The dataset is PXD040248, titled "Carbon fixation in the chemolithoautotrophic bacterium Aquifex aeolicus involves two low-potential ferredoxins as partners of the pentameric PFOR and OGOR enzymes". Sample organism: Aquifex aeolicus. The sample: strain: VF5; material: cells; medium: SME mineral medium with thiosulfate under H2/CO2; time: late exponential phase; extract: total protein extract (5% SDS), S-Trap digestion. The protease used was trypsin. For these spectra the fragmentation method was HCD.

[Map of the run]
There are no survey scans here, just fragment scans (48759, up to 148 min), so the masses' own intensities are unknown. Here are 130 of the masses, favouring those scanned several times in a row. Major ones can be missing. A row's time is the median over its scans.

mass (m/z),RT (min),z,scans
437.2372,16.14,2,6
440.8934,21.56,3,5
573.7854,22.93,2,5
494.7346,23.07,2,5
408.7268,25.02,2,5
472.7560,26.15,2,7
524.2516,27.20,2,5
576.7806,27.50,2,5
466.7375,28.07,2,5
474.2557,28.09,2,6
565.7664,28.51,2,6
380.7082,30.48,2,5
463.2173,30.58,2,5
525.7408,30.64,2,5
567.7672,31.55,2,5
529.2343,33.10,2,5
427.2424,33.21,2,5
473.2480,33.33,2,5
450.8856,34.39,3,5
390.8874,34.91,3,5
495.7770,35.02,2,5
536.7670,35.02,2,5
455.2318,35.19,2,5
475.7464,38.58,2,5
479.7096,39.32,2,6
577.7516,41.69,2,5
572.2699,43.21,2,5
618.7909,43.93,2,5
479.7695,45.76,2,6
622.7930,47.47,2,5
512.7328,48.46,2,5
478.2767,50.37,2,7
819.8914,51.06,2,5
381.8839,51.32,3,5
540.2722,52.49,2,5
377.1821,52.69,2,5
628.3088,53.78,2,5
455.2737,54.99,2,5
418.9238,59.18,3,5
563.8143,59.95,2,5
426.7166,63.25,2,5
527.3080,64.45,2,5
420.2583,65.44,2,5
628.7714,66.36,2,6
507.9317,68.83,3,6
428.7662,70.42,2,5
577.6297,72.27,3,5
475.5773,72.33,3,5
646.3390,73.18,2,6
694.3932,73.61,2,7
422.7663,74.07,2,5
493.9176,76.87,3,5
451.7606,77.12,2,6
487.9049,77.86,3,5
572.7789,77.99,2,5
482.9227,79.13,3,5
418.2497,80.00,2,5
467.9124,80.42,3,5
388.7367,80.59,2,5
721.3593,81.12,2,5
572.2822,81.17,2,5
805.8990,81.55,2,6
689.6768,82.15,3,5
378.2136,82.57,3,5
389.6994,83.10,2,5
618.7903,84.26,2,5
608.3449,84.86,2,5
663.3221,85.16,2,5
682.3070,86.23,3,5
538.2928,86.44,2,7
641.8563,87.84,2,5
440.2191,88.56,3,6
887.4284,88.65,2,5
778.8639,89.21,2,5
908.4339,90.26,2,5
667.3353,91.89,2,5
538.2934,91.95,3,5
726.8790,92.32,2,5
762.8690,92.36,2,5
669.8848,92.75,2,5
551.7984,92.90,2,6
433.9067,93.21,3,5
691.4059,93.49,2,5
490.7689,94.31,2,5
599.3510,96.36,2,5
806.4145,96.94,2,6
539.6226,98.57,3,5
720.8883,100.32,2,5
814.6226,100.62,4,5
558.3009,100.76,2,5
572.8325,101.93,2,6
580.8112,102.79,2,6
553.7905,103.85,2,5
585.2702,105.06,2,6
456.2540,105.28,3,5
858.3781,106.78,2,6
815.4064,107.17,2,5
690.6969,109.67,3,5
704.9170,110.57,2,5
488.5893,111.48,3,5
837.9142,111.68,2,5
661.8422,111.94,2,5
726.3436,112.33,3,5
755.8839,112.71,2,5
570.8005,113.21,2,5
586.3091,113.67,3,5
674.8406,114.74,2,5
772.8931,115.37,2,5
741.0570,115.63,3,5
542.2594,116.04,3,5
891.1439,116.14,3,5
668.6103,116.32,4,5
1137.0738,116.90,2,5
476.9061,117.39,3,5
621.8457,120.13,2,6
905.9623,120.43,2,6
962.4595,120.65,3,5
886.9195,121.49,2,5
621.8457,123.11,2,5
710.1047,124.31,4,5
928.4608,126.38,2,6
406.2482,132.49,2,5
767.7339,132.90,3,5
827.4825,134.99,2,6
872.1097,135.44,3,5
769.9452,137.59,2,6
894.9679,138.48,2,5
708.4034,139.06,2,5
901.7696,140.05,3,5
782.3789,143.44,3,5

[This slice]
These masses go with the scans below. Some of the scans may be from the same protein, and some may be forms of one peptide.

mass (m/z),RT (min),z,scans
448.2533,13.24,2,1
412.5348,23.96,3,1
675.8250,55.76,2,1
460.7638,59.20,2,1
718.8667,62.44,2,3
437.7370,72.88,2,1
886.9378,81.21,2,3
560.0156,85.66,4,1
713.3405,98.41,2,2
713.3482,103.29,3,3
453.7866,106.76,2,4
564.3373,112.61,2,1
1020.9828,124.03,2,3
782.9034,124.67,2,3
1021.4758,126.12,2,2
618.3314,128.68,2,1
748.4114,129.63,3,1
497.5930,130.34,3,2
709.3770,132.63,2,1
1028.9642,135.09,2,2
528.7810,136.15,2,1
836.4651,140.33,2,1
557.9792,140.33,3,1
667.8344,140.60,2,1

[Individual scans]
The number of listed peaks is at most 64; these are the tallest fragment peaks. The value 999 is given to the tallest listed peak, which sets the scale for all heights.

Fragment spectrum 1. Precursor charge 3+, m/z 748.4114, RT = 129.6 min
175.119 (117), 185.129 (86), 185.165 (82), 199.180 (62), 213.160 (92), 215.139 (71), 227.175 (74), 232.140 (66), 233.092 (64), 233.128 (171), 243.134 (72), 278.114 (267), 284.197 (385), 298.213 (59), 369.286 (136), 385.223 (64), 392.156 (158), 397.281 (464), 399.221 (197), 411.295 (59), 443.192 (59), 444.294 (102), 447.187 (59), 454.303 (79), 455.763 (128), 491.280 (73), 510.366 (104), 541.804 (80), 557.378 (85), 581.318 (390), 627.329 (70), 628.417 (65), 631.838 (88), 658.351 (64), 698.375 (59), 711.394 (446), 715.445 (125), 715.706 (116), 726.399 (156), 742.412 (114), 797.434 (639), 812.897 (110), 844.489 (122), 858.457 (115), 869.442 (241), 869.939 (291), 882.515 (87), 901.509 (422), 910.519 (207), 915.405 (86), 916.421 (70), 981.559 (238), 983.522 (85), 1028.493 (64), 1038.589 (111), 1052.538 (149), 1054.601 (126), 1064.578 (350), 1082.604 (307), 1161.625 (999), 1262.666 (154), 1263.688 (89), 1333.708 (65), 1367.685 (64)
Identified fragments:
ion	m/z
y1	175.119
int(AI)	185.129
int(IV-CO)	185.165
int(IV)	213.160
int(IVA)	284.197
int(IVAI)	397.281
b7^2	399.221
y4	444.294
int(PYGE)	447.187
b8^2	455.763
b9^2	491.280
b10^2	541.804
y5	557.378
y11^2	581.318
b5	627.329
y6	628.417
y12^2	631.838
y13-H2O^2	658.351
y7	715.445
b6	726.399
prec-H2O^3	742.412
b7	797.434
y8	844.489
y9	901.509
b8	910.519
b9	981.559
y10	1064.578
b10	1082.604
y11	1161.625
y12	1262.666
y13	1333.708
Matches:
* MREPIVAIATPYGESAIGIVR: 0.99
Probably mixed in: YNNILEQSEVGHFPPWVGR, 3+, precursor 748.04. Ions: y2 232.140, b2 278.114, b3 392.156, y6 711.394, y7 858.457, y9 1052.538, y12 1367.685

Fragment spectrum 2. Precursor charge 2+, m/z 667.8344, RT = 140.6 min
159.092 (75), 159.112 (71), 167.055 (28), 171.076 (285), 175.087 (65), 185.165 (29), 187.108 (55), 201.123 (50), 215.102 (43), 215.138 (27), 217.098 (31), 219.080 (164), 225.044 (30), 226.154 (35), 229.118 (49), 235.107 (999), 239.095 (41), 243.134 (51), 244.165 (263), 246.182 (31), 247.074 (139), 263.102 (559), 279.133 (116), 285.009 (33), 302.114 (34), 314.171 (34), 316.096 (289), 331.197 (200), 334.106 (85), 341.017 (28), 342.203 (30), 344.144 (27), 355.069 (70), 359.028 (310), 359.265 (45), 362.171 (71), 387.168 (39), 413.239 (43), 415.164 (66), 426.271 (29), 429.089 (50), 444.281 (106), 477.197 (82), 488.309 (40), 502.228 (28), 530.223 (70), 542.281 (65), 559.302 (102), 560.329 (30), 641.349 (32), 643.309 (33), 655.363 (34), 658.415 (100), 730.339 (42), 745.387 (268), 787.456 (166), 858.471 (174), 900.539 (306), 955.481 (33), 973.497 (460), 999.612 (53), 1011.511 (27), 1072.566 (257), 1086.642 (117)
Identified fragments:
ion	m/z
immonium W	159.092
int(VD-CO)	187.108
int(LS)	201.123
int(VD)	215.102
y2-H2O	226.154
int(DL)	229.118
a2	235.107
y2	244.165
b2	263.102
int(WD)	302.114
y3-NH3	314.171
y3	331.197
b3	362.171
y4-H2O	426.271
y4	444.281
b4	477.197
int(WDLS)	502.228
int(DLWD)	530.223
y5-NH3	542.281
y5	559.302
y6	745.387
y7	858.471
y8-H2O	955.481
y8	973.497
y9	1072.566
Matches:
* DFVDLWDLSPK: 0.99

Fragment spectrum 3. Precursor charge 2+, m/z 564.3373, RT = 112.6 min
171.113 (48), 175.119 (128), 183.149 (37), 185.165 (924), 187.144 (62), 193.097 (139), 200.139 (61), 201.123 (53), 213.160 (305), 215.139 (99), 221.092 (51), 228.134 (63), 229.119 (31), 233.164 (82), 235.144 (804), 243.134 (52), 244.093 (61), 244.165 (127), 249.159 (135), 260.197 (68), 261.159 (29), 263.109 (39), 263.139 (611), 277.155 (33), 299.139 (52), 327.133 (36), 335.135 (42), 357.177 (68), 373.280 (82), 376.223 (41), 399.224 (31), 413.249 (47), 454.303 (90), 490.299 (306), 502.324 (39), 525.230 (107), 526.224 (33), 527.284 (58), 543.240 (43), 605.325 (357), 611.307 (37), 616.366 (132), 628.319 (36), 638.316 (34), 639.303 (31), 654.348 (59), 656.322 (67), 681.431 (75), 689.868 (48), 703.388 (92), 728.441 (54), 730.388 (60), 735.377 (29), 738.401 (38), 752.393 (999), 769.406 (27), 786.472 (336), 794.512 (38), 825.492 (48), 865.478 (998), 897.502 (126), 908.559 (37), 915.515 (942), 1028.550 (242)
Identified fragments:
ion	m/z
a2	185.165
b2	213.160
y2	260.197
int(INE)	357.177
y3	373.280
b4	399.224
y4	502.324
y5	616.366
y7	786.472
y8-H2O	897.502
y8	915.515
Matches:
* VIEGINELLK: 0.99
Probably mixed in: VYIFDTTLR, 2+, precursor 564.31. Ions: y1 175.119, b2 263.139, b3 376.223, y4 490.299, y5 605.325, b5 638.316, y6 752.393, y7 865.478

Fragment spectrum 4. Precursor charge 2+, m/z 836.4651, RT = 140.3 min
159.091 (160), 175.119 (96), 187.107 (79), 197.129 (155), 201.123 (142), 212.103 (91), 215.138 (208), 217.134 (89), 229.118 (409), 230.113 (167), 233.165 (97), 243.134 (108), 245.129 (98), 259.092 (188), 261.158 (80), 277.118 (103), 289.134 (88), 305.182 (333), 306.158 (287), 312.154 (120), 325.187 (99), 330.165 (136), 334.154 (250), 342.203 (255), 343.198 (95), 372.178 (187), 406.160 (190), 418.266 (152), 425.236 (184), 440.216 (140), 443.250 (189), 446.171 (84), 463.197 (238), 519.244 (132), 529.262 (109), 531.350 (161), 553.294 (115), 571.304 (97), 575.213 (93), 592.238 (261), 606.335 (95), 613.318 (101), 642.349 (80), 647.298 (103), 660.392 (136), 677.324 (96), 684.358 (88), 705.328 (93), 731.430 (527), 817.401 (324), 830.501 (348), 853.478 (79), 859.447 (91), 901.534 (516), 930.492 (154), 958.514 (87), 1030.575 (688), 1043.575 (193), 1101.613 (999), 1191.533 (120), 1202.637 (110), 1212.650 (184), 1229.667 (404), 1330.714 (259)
Identified fragments:
ion	m/z
int(LT-H2O)	197.129
a2	201.123
int(TQ-H2O)	212.103
int(LT)	215.138
b2	229.118
int(TQ)	230.113
int(EL)	243.134
y3	305.182
int(DLT-H2O)	312.154
int(LTQ-H2O)	325.187
int(DLT)	330.165
b3	342.203
int(LTQ)	343.198
y4	418.266
b4-H2O	425.236
b4	443.250
y5	531.350
b5-H2O	553.294
b5	571.304
y12-H2O^2	606.335
b6	642.349
y6	660.392
y7	731.430
y8	830.501
y9	901.534
y10	1030.575
y11	1101.613
y12-NH3	1212.650
y12	1229.667
y13	1330.714
Matches:
* LDLTQAEAVAELISAK: 0.99
Probably mixed in: AELEETHAYFIPFVDIADGQLK, 3+, precursor 836.09. Ions: y8 859.447, y9 958.514, b10 1191.533, y11 1202.637

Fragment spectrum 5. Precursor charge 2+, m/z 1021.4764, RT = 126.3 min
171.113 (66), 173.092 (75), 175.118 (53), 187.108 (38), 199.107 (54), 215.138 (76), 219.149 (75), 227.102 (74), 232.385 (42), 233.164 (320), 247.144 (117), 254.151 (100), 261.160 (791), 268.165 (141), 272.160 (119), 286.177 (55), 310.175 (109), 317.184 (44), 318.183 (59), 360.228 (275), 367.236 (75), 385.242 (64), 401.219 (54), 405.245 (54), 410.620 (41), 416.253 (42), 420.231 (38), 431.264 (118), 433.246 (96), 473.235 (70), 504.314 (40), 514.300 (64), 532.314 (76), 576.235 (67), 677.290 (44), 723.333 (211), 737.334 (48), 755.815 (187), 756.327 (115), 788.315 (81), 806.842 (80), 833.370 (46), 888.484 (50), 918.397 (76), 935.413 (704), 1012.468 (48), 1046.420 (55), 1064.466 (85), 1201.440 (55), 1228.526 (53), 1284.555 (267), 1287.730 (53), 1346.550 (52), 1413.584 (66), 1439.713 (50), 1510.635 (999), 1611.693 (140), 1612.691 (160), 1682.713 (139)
Identified fragments:
ion	m/z
int(VA)	171.113
int(AT)	173.092
int(TP)	199.107
int(FV-CO)	219.149
int(PE)	227.102
a2	233.164
int(FV)	247.144
int(VAT-H2O)	254.151
b2	261.160
int(VAT)	272.160
y2	310.175
int(FVA)	318.183
b3	360.228
b4	431.264
y3	473.235
a5	504.314
b5-H2O	514.300
b5	532.314
y5	723.333
y12^2	755.815
y7-NH3	918.397
y7	935.413
prec-H2O^2	1012.468
y8	1064.466
y10	1284.555
y11	1413.584
y12	1510.635
y13	1611.693
y13 M+1	1612.691
y14	1682.713
Matches:
* LFVATPEGYEPN[Deamidated]SYYYK: 0.95

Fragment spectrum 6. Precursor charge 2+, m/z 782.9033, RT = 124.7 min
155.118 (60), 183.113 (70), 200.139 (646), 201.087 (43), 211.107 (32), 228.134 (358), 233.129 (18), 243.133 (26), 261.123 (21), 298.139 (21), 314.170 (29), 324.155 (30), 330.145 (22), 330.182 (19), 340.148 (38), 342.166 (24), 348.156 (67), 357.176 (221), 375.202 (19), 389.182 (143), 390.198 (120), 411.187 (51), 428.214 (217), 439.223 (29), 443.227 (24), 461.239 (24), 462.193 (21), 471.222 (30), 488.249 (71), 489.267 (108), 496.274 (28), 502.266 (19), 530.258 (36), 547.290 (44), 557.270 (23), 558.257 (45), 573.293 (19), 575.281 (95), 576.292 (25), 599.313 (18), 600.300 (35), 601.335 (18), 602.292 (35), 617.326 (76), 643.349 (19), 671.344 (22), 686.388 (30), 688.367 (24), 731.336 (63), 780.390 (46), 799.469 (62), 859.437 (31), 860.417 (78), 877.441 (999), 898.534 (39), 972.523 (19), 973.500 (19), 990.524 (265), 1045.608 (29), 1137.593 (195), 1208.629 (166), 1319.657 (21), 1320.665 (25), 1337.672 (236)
Identified fragments:
ion	m/z
a2	200.139
int(EA)	201.087
b2-NH3	211.107
b2	228.134
int(PY-CO)	233.129
int(IE)	243.133
int(PY)	261.123
int(IEA)	314.170
int(EAF-H2O)	330.145
b3-NH3	340.148
int(EAF)	348.156
b3	357.176
int(PYQ)	389.182
y3	390.198
b4-NH3	411.187
b4	428.214
y7^2	439.223
int(IEAF)	461.239
int(QVNE)	471.222
int(PYQV)	488.249
y4	489.267
int(LPYQ)	502.266
a5	547.290
b5-H2O	557.270
b5-NH3	558.257
b5	575.281
y5-H2O	599.313
y5-NH3	600.300
int(PYQVN)	602.292
y5	617.326
b6-NH3	671.344
b6	688.367
int(PYQVNE)	731.336
y6	780.390
y7-H2O	859.437
y7-NH3	860.417
y7	877.441
y8-H2O	972.523
y8-NH3	973.500
y8	990.524
y9	1137.593
y10	1208.629
y11-H2O	1319.657
y11-H2O M+1	1320.665
y11	1337.672
Matches:
* NIEAFLPYQVNEK: 0.99

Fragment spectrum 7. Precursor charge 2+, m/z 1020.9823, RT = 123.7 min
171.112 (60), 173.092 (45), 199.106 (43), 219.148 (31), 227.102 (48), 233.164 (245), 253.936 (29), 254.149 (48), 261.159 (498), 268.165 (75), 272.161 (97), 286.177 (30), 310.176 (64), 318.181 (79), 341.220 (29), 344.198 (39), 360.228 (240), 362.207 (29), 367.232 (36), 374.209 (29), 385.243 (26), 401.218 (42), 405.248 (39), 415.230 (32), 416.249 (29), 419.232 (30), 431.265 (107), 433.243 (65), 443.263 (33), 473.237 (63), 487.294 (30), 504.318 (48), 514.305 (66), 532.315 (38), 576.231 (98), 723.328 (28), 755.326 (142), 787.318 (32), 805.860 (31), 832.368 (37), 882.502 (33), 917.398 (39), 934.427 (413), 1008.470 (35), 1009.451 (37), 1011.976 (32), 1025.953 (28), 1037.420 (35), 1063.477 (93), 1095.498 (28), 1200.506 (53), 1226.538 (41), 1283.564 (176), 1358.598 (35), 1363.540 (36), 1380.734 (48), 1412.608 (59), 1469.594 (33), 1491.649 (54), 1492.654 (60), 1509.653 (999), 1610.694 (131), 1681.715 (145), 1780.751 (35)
Against scan 5, this peptide measures about 0.99 Da lighter. Recurring here: that scan's b2, b3, b4, b5, y2, y3 and y5. Shifted by that mass: that scan's y7 to 934.427, y8 to 1063.477, y10 to 1283.564, y11 to 1412.608, y12 to 1509.653.
Identified fragments:
ion	m/z
int(VA)	171.112
int(AT)	173.092
int(TP)	199.106
int(PE)	227.102
a2	233.164
int(VAT-H2O)	254.149
b2	261.159
int(VAT)	272.161
y2	310.176
int(FVA)	318.181
b3	360.228
int(FVAT)	419.232
b4	431.265
y3	473.237
a5	504.318
b5-H2O	514.305
b5	532.315
int(PEGYE)	576.231
y5	723.328
y12^2	755.326
y13^2	805.860
y14-H2O^2	832.368
y7-NH3	917.398
y7	934.427
prec-H2O^2	1011.976
y8	1063.477
y9	1226.538
y10	1283.564
y11	1412.608
y12-H2O	1491.649
y12-NH3	1492.654
y12	1509.653
y13	1610.694
y14	1681.715
Matches:
* LFVATPEGYEPNSYYYK: 0.99

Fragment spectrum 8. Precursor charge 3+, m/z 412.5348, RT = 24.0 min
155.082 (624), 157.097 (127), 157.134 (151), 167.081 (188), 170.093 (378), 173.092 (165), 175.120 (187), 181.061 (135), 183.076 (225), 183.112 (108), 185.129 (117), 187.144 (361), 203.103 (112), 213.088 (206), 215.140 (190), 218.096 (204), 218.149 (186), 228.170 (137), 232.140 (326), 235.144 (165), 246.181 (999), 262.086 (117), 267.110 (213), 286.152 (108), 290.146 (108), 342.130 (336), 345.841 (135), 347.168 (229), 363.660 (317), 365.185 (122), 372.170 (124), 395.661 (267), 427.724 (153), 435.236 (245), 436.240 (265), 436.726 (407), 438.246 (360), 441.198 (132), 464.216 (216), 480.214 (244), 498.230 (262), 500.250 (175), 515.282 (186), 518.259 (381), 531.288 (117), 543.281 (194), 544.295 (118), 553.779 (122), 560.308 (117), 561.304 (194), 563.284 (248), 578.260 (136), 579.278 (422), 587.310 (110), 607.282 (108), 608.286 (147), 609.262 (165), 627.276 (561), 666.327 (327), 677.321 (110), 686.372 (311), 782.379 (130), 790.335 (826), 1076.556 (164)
Identified fragments:
ion	m/z
a2	173.092
b2-H2O	183.076
y2-H2O	228.170
y2	246.181
y8^3	345.841
y7-H2O^2	427.724
y7^2	436.726
y8^2	518.259
y9^2	553.779
y5	587.310
Matches:
* EAYERPEDVK: 0.99

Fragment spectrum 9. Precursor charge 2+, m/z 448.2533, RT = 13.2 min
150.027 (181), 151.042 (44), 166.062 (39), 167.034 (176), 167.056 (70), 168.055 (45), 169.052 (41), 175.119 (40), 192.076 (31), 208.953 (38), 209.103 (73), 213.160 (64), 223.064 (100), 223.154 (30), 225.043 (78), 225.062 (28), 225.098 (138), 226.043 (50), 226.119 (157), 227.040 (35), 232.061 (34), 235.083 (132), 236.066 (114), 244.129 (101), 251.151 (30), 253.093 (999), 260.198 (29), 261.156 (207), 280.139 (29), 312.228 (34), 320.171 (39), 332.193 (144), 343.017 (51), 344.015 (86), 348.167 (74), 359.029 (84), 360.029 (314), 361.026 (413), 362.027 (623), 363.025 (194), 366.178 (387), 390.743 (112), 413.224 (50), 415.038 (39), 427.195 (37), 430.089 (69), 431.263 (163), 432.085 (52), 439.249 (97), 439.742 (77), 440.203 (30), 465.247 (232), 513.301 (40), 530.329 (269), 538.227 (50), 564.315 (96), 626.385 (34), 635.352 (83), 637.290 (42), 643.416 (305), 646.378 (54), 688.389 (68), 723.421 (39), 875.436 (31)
Identified fragments:
ion	m/z
int(IV)	213.160
int(HI-CO)	223.154
a2	225.098
b2-H2O	235.083
y2-NH3	244.129
int(HI)	251.151
b2	253.093
y2	261.156
int(IVV)	312.228
y3	332.193
b3-H2O	348.167
b3	366.178
y7^2	390.743
y4	431.263
prec-H2O^2	439.249
prec-NH3^2	439.742
b4	465.247
y5-NH3	513.301
y5	530.329
b5	564.315
y6-NH3	626.385
b6	635.352
y6	643.416
Matches:
* DHIVVANK: 0.99

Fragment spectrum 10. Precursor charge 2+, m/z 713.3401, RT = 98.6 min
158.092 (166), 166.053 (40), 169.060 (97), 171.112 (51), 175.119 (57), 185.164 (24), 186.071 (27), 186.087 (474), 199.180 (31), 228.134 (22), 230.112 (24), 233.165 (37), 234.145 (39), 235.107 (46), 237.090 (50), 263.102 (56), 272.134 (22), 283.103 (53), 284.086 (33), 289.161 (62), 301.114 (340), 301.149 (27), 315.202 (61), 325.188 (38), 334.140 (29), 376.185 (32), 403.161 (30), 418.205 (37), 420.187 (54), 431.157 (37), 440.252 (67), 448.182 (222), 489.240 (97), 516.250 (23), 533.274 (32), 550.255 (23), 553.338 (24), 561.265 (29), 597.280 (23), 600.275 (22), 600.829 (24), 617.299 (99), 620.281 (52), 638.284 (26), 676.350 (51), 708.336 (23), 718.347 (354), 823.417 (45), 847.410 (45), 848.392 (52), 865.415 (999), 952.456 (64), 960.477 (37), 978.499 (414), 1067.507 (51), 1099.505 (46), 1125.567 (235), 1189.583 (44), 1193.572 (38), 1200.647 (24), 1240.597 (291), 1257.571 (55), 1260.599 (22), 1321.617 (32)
Identified fragments:
ion	m/z
a2	158.092
b2-NH3	169.060
y1	175.119
b2	186.087
int(TQ)	230.112
int(DF-CO)	235.107
int(DF)	263.102
y2-NH3	272.134
b3-H2O	283.103
b3-NH3	284.086
y2	289.161
b3	301.114
int(TQA)	301.149
int(ADF)	334.140
int(DFI)	376.185
y3	418.205
a4	420.187
b4-NH3	431.157
b4	448.182
y4	489.240
a5	533.274
b5	561.265
y5-NH3	600.275
y5	617.299
b6	708.336
y6	718.347
y7-H2O	847.410
y7-NH3	848.392
y7	865.415
y8	978.499
y9	1125.567
y10	1240.597
Matches:
* NADFIFTQAENR: 0.99
Probably mixed in: AVGTM[Oxidation]EFAEEISK, 2+, precursor 714.34. Ions: b2 171.112, b3 228.134, y2 234.145, y6 676.350, y7 823.417, y8 952.456, y11 1257.571

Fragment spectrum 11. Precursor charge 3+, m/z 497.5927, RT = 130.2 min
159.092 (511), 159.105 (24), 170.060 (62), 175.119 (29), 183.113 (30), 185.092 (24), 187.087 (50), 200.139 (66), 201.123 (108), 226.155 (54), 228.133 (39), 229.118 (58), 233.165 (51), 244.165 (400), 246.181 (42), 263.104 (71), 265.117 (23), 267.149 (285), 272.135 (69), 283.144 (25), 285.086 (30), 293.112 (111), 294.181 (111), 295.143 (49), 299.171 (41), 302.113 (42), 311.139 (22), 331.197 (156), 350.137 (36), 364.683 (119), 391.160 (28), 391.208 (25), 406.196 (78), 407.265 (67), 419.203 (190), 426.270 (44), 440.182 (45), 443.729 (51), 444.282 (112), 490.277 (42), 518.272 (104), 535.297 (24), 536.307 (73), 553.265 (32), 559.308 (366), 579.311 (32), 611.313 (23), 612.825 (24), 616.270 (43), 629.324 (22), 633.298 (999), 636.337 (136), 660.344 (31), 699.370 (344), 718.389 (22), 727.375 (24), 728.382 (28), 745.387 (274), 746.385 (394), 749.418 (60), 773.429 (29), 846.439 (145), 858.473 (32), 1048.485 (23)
Relative to scan 2, this peptide measures about 156.10 Da heavier. Shared peaks include that scan's y2, y3, y4, y5, y6 and y7. Moved by the same mass: scan 2's b2 to 419.203 (b3 here), b3 to 518.272 (b4 here), b4 to 633.298 (b5 here).
Identified fragments:
ion	m/z
immonium W	159.092
int(LS-H2O)	183.113
int(SP)	185.092
int(LS)	201.123
y2-H2O	226.155
int(DL)	229.118
y2	244.165
int(DF)	263.104
b2	272.135
int(WD)	302.113
y3	331.197
a3	391.208
b3	419.203
y4-H2O	426.270
y4	444.282
a4	490.277
b4	518.272
y5	559.308
b5-NH3	616.270
b5	633.298
a6	718.389
y6-H2O	727.375
y6	745.387
b6	746.385
y7	858.473
Matches:
* RDFVDLWDLSPK: 0.99

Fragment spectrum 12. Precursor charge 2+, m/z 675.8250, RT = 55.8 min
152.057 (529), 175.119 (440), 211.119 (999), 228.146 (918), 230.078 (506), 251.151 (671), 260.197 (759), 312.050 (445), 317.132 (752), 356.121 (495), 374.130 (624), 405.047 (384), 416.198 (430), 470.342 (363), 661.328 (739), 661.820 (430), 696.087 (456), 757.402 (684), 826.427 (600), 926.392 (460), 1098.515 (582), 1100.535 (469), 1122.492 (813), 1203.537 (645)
Identified fragments: nothing assigned
Matches: unidentified

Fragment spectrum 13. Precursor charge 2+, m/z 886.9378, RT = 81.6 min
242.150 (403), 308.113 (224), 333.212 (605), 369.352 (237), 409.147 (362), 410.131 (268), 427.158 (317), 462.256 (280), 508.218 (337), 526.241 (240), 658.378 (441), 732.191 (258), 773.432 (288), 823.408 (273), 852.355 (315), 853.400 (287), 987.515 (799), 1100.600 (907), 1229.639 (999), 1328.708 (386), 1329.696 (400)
Identified fragments:
ion	m/z
y3	333.212
b5-H2O	427.158
y4	462.256
y6	658.378
y9	987.515
y10	1100.600
y11	1229.639
y12	1328.708
Matches:
* ENGGSVELTNNPVESVK: 0.90

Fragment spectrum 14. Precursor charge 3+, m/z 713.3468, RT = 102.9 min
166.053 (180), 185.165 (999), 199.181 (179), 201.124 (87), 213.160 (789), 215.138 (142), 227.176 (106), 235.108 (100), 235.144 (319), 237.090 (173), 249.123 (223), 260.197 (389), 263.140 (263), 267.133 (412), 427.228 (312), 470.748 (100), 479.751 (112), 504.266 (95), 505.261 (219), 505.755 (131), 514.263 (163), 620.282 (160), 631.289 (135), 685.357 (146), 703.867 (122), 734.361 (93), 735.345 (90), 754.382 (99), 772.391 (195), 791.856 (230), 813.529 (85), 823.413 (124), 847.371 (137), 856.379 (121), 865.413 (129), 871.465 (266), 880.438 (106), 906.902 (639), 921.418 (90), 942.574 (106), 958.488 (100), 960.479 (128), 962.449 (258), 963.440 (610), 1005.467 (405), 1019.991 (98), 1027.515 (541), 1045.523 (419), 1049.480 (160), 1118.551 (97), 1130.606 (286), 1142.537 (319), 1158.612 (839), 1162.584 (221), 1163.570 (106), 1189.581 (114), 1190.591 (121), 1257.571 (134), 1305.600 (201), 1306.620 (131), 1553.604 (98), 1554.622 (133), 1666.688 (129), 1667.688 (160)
Identified fragments:
ion	m/z
a2	185.165
b2	213.160
y2	260.197
y4	504.266
y6	734.361
y13^2	791.856
y14-H2O^2	847.371
y14^2	856.379
y15^2	906.902
y16^2	963.440
y9	1005.467
y17^2	1019.991
y10	1142.537
a10	1162.584
b10	1190.591
y11	1305.600
Matches:
* VLITENYYHGVDTEEDLK: 0.99
Probably mixed in: RIQEGTSVSSLFT, 2+, precursor 712.87. Ions: y2 267.133, b7 772.391, b8 871.465, b10 1045.523, b11 1158.612

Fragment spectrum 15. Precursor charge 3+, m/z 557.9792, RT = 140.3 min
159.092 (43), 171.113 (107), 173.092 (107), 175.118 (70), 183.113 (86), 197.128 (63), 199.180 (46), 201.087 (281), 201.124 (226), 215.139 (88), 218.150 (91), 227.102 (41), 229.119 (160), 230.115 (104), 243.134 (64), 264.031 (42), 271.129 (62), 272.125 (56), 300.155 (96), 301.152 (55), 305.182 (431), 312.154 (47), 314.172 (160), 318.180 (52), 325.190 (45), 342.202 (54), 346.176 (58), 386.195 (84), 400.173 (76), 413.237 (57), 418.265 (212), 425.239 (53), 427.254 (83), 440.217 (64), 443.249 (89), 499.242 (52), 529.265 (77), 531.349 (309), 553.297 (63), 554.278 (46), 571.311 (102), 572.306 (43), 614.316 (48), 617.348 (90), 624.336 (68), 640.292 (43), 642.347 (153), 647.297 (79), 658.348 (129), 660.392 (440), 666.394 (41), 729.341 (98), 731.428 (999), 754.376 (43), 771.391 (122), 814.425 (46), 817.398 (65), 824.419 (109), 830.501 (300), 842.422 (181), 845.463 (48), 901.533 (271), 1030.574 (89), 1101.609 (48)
The same neutral mass as scan 4, in a different charge state and at about the same time. The peaks in common include scan 4's y4, y5, y6, y7, y8, y9, y10 and y11.
Identified fragments:
ion	m/z
int(AV)	171.113
int(AE-CO)	173.092
int(LT-H2O)	197.128
int(AE)	201.087
a2	201.124
int(LT)	215.139
y2	218.150
b2	229.119
int(TQ)	230.115
int(EL)	243.134
int(AEA)	272.125
int(EAV)	300.155
int(TQA)	301.152
y3	305.182
int(AEL)	314.172
b3	342.202
int(VAEL)	413.237
y4	418.265
b4-H2O	425.239
int(AELI)	427.254
b4	443.249
y5	531.349
b5-H2O	553.297
b5-NH3	554.278
b5	571.311
b6-H2O	624.336
b6	642.347
y6	660.392
y7	731.428
b7	771.391
a8	814.425
b8-H2O	824.419
y8	830.501
b8	842.422
y9	901.533
y10	1030.574
y11	1101.609
Matches:
* LDLTQAEAVAELISAK: 0.99

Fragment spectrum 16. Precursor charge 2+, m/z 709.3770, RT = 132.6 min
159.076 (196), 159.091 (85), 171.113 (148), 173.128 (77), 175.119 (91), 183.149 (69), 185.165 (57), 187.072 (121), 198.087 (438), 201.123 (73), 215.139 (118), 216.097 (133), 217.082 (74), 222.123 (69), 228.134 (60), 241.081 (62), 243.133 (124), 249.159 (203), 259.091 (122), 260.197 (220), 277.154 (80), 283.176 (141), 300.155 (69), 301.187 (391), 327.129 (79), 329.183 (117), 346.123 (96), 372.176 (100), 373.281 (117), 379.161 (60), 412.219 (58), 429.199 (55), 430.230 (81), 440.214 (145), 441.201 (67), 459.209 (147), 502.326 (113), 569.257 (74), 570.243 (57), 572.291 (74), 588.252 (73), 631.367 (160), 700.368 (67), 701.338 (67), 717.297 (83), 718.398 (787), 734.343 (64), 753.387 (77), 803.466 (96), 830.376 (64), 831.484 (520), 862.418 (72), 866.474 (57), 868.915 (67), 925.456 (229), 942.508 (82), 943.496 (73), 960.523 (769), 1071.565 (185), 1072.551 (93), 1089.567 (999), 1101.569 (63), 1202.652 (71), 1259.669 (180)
Identified fragments:
ion	m/z
b2	159.076
int(GL)	171.113
int(LS-CO)	173.128
b3-H2O	198.087
int(LS)	201.123
int(LE-CO)	215.139
b3	216.097
int(SE)	217.082
int(EE-H2O)	241.081
int(LE)	243.133
int(EE)	259.091
y2	260.197
int(GLE)	300.155
a4	301.187
b4	329.183
int(SEE)	346.123
int(LEE)	372.176
y3	373.281
int(GLEE)	429.199
b5-H2O	440.214
int(EELS)	459.209
y4	502.326
b6-H2O	569.257
y5	631.367
prec-H2O^2	700.368
y6	718.398
y7	831.484
y8-H2O	942.508
y8-NH3	943.496
y8	960.523
y9-H2O	1071.565
y9-NH3	1072.551
y9	1089.567
y10	1202.652
y11	1259.669
Matches:
* GTGLEELSEEILK: 0.99

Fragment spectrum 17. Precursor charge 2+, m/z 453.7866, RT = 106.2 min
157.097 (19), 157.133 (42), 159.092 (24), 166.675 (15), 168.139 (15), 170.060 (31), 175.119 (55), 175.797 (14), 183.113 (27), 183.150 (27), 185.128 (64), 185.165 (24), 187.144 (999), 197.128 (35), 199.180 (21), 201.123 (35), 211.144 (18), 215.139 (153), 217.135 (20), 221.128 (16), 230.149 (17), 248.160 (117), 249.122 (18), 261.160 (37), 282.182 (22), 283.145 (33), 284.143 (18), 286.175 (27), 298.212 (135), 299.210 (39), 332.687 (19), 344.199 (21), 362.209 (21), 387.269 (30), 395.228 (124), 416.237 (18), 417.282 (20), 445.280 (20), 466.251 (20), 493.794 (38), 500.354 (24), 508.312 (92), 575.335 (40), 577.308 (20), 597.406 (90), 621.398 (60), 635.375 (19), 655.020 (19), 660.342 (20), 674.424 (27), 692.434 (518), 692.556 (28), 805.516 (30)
Identified fragments:
ion	m/z
int(IA-CO)	157.133
int(IA)	185.128
a2	187.144
b2-H2O	197.128
b2	215.139
int(FT-CO)	221.128
y2-H2O	230.149
y2	248.160
int(FT)	249.122
int(LF)	261.160
b3	286.175
int(IAL)	298.212
int(LFT-H2O)	344.199
int(LFT)	362.209
y3	395.228
int(ALLF)	445.280
y4	508.312
y5	621.398
y6-H2O	674.424
y6	692.434
y7	805.516
Matches:
* TIALLFTK: 0.99

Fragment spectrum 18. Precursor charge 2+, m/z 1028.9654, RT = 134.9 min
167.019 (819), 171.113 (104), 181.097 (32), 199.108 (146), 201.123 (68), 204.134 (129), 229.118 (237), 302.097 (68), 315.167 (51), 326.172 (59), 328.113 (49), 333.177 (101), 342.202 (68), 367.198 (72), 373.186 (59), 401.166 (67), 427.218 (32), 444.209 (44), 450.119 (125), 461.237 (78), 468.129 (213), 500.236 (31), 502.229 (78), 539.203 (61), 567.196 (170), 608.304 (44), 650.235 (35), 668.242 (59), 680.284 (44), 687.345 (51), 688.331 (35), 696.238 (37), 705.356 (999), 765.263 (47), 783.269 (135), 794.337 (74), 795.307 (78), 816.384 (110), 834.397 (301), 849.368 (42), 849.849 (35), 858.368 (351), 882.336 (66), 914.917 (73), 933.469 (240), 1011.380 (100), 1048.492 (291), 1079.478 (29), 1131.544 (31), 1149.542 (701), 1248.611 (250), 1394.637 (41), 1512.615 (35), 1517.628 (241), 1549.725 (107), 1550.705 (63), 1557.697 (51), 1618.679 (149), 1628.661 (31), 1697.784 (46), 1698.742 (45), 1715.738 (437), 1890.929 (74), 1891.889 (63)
Identified fragments:
ion	m/z
b3	302.097
b4	401.166
b5	500.236
y7	794.337
y9	1079.478
y12	1394.637
y13	1557.697
Matches:
* DADVVYTDVWVSMGEENK: 0.90

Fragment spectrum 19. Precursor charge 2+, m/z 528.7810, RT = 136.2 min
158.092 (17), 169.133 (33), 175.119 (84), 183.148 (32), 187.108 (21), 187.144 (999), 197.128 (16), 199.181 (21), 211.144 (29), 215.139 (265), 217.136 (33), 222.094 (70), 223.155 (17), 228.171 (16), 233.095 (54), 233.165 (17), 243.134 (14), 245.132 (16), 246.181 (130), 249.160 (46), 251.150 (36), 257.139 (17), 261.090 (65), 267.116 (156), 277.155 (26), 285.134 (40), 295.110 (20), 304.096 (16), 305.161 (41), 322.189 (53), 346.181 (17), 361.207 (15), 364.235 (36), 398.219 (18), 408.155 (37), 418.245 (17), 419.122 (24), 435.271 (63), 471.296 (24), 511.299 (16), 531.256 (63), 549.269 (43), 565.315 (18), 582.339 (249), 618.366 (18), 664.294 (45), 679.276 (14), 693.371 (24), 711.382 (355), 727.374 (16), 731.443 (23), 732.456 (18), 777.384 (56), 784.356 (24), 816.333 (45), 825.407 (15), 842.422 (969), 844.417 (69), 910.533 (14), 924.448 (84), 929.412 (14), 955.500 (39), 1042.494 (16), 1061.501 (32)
Identified fragments:
ion	m/z
y1-NH3	158.092
y1	175.119
a2	187.144
b2-H2O	197.128
b2	215.139
int(LM-CO)	217.136
int(ME-CO)	233.095
int(LM)	245.132
int(ME)	261.090
y2-NH3	305.161
y2	322.189
b3	346.181
y3-NH3	418.245
y3	435.271
y4-NH3	565.315
y4	582.339
y5-H2O	693.371
y5	711.382
y6	842.422
y7	955.500
Matches:
* TLMEFLFR: 0.99
Probably mixed in: MYLLHFLDGMDVK, 3+, precursor 527.93. Ions: y2 246.181, b2 295.110, y3 361.207, y5 549.269, y6 664.294, y7 777.384, y8 924.448, y9 1061.501

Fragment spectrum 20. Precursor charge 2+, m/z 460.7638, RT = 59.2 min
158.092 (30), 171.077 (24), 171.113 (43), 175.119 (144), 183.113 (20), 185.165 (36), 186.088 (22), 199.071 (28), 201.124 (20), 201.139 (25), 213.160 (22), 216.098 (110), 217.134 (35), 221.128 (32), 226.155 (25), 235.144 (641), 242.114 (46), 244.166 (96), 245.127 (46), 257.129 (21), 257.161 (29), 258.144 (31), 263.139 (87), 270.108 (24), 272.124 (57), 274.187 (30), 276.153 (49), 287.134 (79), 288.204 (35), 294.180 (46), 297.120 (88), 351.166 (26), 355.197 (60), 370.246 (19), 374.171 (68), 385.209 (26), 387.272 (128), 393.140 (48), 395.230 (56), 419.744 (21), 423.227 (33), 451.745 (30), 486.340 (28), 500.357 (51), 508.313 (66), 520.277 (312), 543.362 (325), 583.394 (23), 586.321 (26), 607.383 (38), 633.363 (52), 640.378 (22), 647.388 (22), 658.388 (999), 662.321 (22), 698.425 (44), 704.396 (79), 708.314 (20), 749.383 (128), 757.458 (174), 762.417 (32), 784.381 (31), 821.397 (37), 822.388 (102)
Identified fragments:
ion	m/z
y1-NH3	158.092
y1	175.119
int(VI-CO)	185.165
int(VI)	213.160
a2	235.144
b2-H2O	245.127
y2-NH3	257.161
b2	263.139
int(VDG)	272.124
y2	274.187
y3-NH3	370.246
int(DGVI)	385.209
y3	387.272
y4	486.340
y5	543.362
y6-H2O	640.378
y6	658.388
y7	757.458
Matches:
* YVDGVIVR: 0.99
Probably mixed in: TNALPFEK, 2+, precursor 460.25. Ions: b2 216.098, y2 276.153, b3 287.134, y3 423.227, y4 520.277, y5 633.363, y6 704.396

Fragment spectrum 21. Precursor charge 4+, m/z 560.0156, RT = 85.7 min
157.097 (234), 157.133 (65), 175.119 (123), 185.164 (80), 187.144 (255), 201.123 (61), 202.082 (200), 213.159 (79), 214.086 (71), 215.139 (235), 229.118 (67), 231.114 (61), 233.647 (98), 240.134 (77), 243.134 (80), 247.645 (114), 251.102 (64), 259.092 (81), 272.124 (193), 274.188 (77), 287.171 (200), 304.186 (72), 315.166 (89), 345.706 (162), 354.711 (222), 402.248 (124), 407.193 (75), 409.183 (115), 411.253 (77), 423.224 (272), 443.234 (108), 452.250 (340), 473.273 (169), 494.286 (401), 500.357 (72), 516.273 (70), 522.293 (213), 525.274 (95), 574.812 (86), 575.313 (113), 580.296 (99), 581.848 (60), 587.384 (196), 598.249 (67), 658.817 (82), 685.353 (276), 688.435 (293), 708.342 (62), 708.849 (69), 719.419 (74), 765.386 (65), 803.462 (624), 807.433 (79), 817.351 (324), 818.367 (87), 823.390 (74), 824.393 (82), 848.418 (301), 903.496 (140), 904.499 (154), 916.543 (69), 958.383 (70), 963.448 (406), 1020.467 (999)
Identified fragments:
ion	m/z
y1	175.119
y4	443.234
y8-NH3^2	452.250
y9-H2O^2	516.273
y9^2	525.274
y10^2	574.812
y10^2 M+1	575.313
y5	580.296
y7	807.433
y8-NH3	903.496
y8-NH3 M+1	904.499
b9	958.383
Matches:
* APHSYTGEDMVELNLHGNPR: 0.90
Probably mixed in: VGDYYVFEK, 2+, precursor 560.27. Ions: b2 157.097, b3 272.124, y3 423.224, y4 522.293, b5 598.249, y5 685.353, y6 848.418, y7 963.448, y8 1020.467

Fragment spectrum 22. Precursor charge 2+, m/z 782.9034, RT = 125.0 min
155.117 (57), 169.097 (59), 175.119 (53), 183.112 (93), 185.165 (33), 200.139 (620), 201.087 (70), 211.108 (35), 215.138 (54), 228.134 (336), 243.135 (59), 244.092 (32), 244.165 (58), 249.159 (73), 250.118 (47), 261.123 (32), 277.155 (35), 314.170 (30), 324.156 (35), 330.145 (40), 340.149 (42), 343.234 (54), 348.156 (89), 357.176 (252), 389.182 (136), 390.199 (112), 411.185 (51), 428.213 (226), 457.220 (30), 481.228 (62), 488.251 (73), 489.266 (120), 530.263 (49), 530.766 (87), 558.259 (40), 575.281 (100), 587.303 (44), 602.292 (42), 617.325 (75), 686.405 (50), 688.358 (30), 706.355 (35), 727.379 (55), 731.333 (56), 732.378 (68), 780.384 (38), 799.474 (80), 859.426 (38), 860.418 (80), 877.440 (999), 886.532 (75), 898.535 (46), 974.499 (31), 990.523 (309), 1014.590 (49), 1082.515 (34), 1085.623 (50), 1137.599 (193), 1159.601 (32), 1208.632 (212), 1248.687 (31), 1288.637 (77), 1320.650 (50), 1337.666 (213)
The same precursor as scan 6 and at about the same time. The peaks in common include scan 6's y4, y5, y6, y7, y8, y9, y10 and y11.
Identified fragments:
ion	m/z
a2	200.139
int(EA)	201.087
b2-NH3	211.108
int(IE-CO)	215.138
b2	228.134
int(IE)	243.135
int(NE)	244.092
int(PY)	261.123
int(IEA)	314.170
int(EAF-H2O)	330.145
b3-NH3	340.149
int(EAF)	348.156
b3	357.176
int(PYQ)	389.182
y3	390.199
b4-NH3	411.185
b4	428.213
int(PYQV)	488.251
y4	489.266
b5-NH3	558.259
b5	575.281
int(PYQVN)	602.292
y5	617.325
b6	688.358
int(PYQVNE)	731.333
y6	780.384
y7-H2O	859.426
y7-NH3	860.418
y7	877.440
y8	990.523
y9	1137.599
y10	1208.632
y11-NH3	1320.650
y11	1337.666
Matches:
* NIEAFLPYQVNEK: 0.99

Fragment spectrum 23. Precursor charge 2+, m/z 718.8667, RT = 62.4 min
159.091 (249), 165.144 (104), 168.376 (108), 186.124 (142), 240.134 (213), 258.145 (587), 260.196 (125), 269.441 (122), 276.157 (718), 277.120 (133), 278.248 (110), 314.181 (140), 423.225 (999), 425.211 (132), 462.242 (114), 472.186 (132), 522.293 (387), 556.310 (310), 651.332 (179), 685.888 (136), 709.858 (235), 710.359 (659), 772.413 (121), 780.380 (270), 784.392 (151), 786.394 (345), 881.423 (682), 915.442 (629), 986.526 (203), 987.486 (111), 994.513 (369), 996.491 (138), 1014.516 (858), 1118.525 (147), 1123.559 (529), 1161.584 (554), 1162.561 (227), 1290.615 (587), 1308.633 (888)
Identified fragments:
ion	m/z
b2	186.124
y2-H2O	258.145
y2	276.157
int(FE)	277.120
b3	314.181
y3	423.225
b4-H2O	425.211
y4	522.293
b5	556.310
y5	651.332
prec-H2O^2	709.858
prec-NH3^2	710.359
y6	780.380
b7	786.394
y7	881.423
b8	915.442
y8	994.513
b9-H2O	996.491
b9	1014.516
y9	1123.559
b10	1161.584
b11	1290.615
y11	1308.633
Matches:
* KGQEITEEVFEK: 0.99

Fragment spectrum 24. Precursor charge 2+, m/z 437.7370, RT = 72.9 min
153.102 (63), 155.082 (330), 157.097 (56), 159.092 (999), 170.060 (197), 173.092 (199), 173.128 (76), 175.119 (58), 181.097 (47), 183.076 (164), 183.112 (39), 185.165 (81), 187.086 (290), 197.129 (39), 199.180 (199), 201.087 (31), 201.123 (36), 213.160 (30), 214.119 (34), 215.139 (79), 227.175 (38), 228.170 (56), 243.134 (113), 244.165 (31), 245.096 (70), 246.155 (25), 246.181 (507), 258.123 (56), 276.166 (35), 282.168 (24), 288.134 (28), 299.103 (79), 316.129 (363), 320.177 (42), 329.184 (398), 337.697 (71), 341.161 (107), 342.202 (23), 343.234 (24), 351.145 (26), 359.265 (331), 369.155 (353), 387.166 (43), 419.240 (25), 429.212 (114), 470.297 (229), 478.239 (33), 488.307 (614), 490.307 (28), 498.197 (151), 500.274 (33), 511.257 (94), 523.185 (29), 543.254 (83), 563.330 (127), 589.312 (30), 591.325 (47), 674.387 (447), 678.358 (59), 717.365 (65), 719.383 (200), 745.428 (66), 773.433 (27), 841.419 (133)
Identified fragments:
ion	m/z
immonium W	159.092
a2	173.092
b2-H2O	183.076
int(IV-CO)	185.165
b2	201.087
int(IV)	213.160
int(EI-CO)	215.139
y2-H2O	228.170
int(EI)	243.134
y2	246.181
int(AW)	258.123
int(WE-CO)	288.134
int(WE)	316.129
y5-NH3^2	329.184
y5^2	337.697
int(EIV)	342.202
y3	359.265
b3-H2O	369.155
b3	387.166
int(WEI)	429.212
y4-H2O	470.297
y4	488.307
b4-H2O	498.197
y5	674.387
y6	745.428
Matches:
* EAWEIVK: 0.99

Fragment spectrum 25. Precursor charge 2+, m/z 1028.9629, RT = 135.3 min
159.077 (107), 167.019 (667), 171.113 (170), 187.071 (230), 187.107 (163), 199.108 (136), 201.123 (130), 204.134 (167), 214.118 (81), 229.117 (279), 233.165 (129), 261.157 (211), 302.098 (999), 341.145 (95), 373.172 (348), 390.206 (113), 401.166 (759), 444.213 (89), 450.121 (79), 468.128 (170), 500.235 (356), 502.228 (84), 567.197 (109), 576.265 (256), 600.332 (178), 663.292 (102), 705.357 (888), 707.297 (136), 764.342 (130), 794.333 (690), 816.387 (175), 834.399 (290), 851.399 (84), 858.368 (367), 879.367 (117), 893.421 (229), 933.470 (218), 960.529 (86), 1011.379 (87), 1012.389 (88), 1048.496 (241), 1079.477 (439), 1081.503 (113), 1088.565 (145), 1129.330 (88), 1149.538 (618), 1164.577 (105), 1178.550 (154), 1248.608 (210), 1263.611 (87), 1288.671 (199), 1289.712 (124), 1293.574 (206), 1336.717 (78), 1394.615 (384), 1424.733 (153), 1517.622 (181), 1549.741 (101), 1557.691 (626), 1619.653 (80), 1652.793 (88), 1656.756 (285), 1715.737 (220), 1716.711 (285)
The same precursor as scan 18 and at about the same time. Recurring here: that scan's b3, b4, b5, y7, y9, y12 and y13.
Identified fragments:
ion	m/z
a2	159.077
b2	187.071
int(VS)	187.107
y2	261.157
b3	302.098
y3-NH3	373.172
y3	390.206
b4	401.166
b5	500.235
int(TDVW)	502.228
y5	576.265
b6	663.292
y6	707.297
b7	764.342
y7	794.333
b8	879.367
y9	1079.477
y10	1178.550
b11	1263.611
y11	1293.574
y12	1394.615
y13	1557.691
y14	1656.756
Matches:
* DADVVYTDVWVSMGEENK: 0.99

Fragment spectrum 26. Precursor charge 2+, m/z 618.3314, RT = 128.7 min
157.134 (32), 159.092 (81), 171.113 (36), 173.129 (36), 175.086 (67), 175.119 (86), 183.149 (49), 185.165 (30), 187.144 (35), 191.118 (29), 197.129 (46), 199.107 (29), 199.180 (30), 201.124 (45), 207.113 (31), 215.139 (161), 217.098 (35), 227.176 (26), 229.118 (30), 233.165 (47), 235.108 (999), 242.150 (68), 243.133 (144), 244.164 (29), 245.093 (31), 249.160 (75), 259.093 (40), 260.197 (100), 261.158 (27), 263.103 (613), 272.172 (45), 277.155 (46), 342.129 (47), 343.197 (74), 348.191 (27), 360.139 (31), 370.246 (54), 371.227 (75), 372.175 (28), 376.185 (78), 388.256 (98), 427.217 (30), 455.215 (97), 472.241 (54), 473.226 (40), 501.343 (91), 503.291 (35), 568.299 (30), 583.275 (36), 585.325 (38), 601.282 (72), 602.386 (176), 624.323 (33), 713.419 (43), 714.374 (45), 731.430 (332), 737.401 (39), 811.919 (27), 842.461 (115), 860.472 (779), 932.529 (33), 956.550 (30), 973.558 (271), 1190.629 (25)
Identified fragments:
ion	m/z
int(TL-CO)	187.144
int(TL-H2O)	197.129
int(TL)	215.139
int(FI-CO)	233.165
a2	235.108
int(LQ)	242.150
int(IE)	243.133
b2-H2O	245.093
int(EE)	259.093
y2	260.197
int(FI)	261.158
b2	263.103
int(EET-H2O)	342.129
int(TLQ)	343.197
a3	348.191
int(EET)	360.139
y3-H2O	370.246
y3-NH3	371.227
int(IEE)	372.175
b3	376.185
y3	388.256
int(ETLQ)	472.241
int(IEET)	473.226
y4	501.343
y5	602.386
y6-H2O	713.419
y6	731.430
y7-H2O	842.461
y7	860.472
y8	973.558
Matches:
* DFIEETLQIK: 0.99

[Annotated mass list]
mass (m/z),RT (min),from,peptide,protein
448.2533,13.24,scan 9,DHIVVANK,mnmE
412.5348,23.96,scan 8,EAYERPEDVK,kdsB
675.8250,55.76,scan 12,not assigned,-
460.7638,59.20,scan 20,YVDGVIVR,argF
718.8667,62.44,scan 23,KGQEITEEVFEK,argF
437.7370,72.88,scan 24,EAWEIVK,argF
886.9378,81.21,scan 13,ENGGSVELTNNPVESVK,argF
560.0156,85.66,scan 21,APHSYTGEDMVELNLHGNPR,mnmE
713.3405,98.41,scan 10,NADFIFTQAENR,argF
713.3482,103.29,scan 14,VLITENYYHGVDTEEDLK,kdsB
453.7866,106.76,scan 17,TIALLFTK,argF
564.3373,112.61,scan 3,VIEGINELLK,mnmE
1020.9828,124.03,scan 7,LFVATPEGYEPNSYYYK,argF
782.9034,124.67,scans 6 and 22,NIEAFLPYQVNEK,argF
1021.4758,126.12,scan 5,LFVATPEGYEPN[Deamidated]SYYYK,argF
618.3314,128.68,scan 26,DFIEETLQIK,mnmE
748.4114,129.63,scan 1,MREPIVAIATPYGESAIGIVR,mnmE
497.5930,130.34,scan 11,RDFVDLWDLSPK,argF
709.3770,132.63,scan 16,GTGLEELSEEILK,mnmE
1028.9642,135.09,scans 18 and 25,DADVVYTDVWVSMGEENK,argF
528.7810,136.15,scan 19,TLMEFLFR,argF
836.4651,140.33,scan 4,LDLTQAEAVAELISAK,mnmE
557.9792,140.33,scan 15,LDLTQAEAVAELISAK,mnmE
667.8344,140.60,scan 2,DFVDLWDLSPK,argF

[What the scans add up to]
- Scans 1, 3, 4, 9, 15, 16, 21 and 26: 7 peptides of tRNA modification GTPase MnmE (mnmE, O67030). These scans cover residues 1-21, 69-88, 120-135, 195-204, 252-261, 323-330 and 355-367 of its 448 residues.
- Scans 2, 5, 6, 7, 10, 11, 13, 17, 18, 19, 20, 22, 23, 24 and 25: 12 peptides of Ornithine carbamoyltransferase (argF, O67607). These scans cover residues 3-21, 41-48, 94-101, 176-192, 200-247, 266-289 and 295-302 of its 306 residues.
- Scans 8 and 14: 2 peptides of 3-deoxy-manno-octulosonate cytidylyltransferase (kdsB, O66914). These scans cover residues 126-135 and 208-225 of its 234 residues.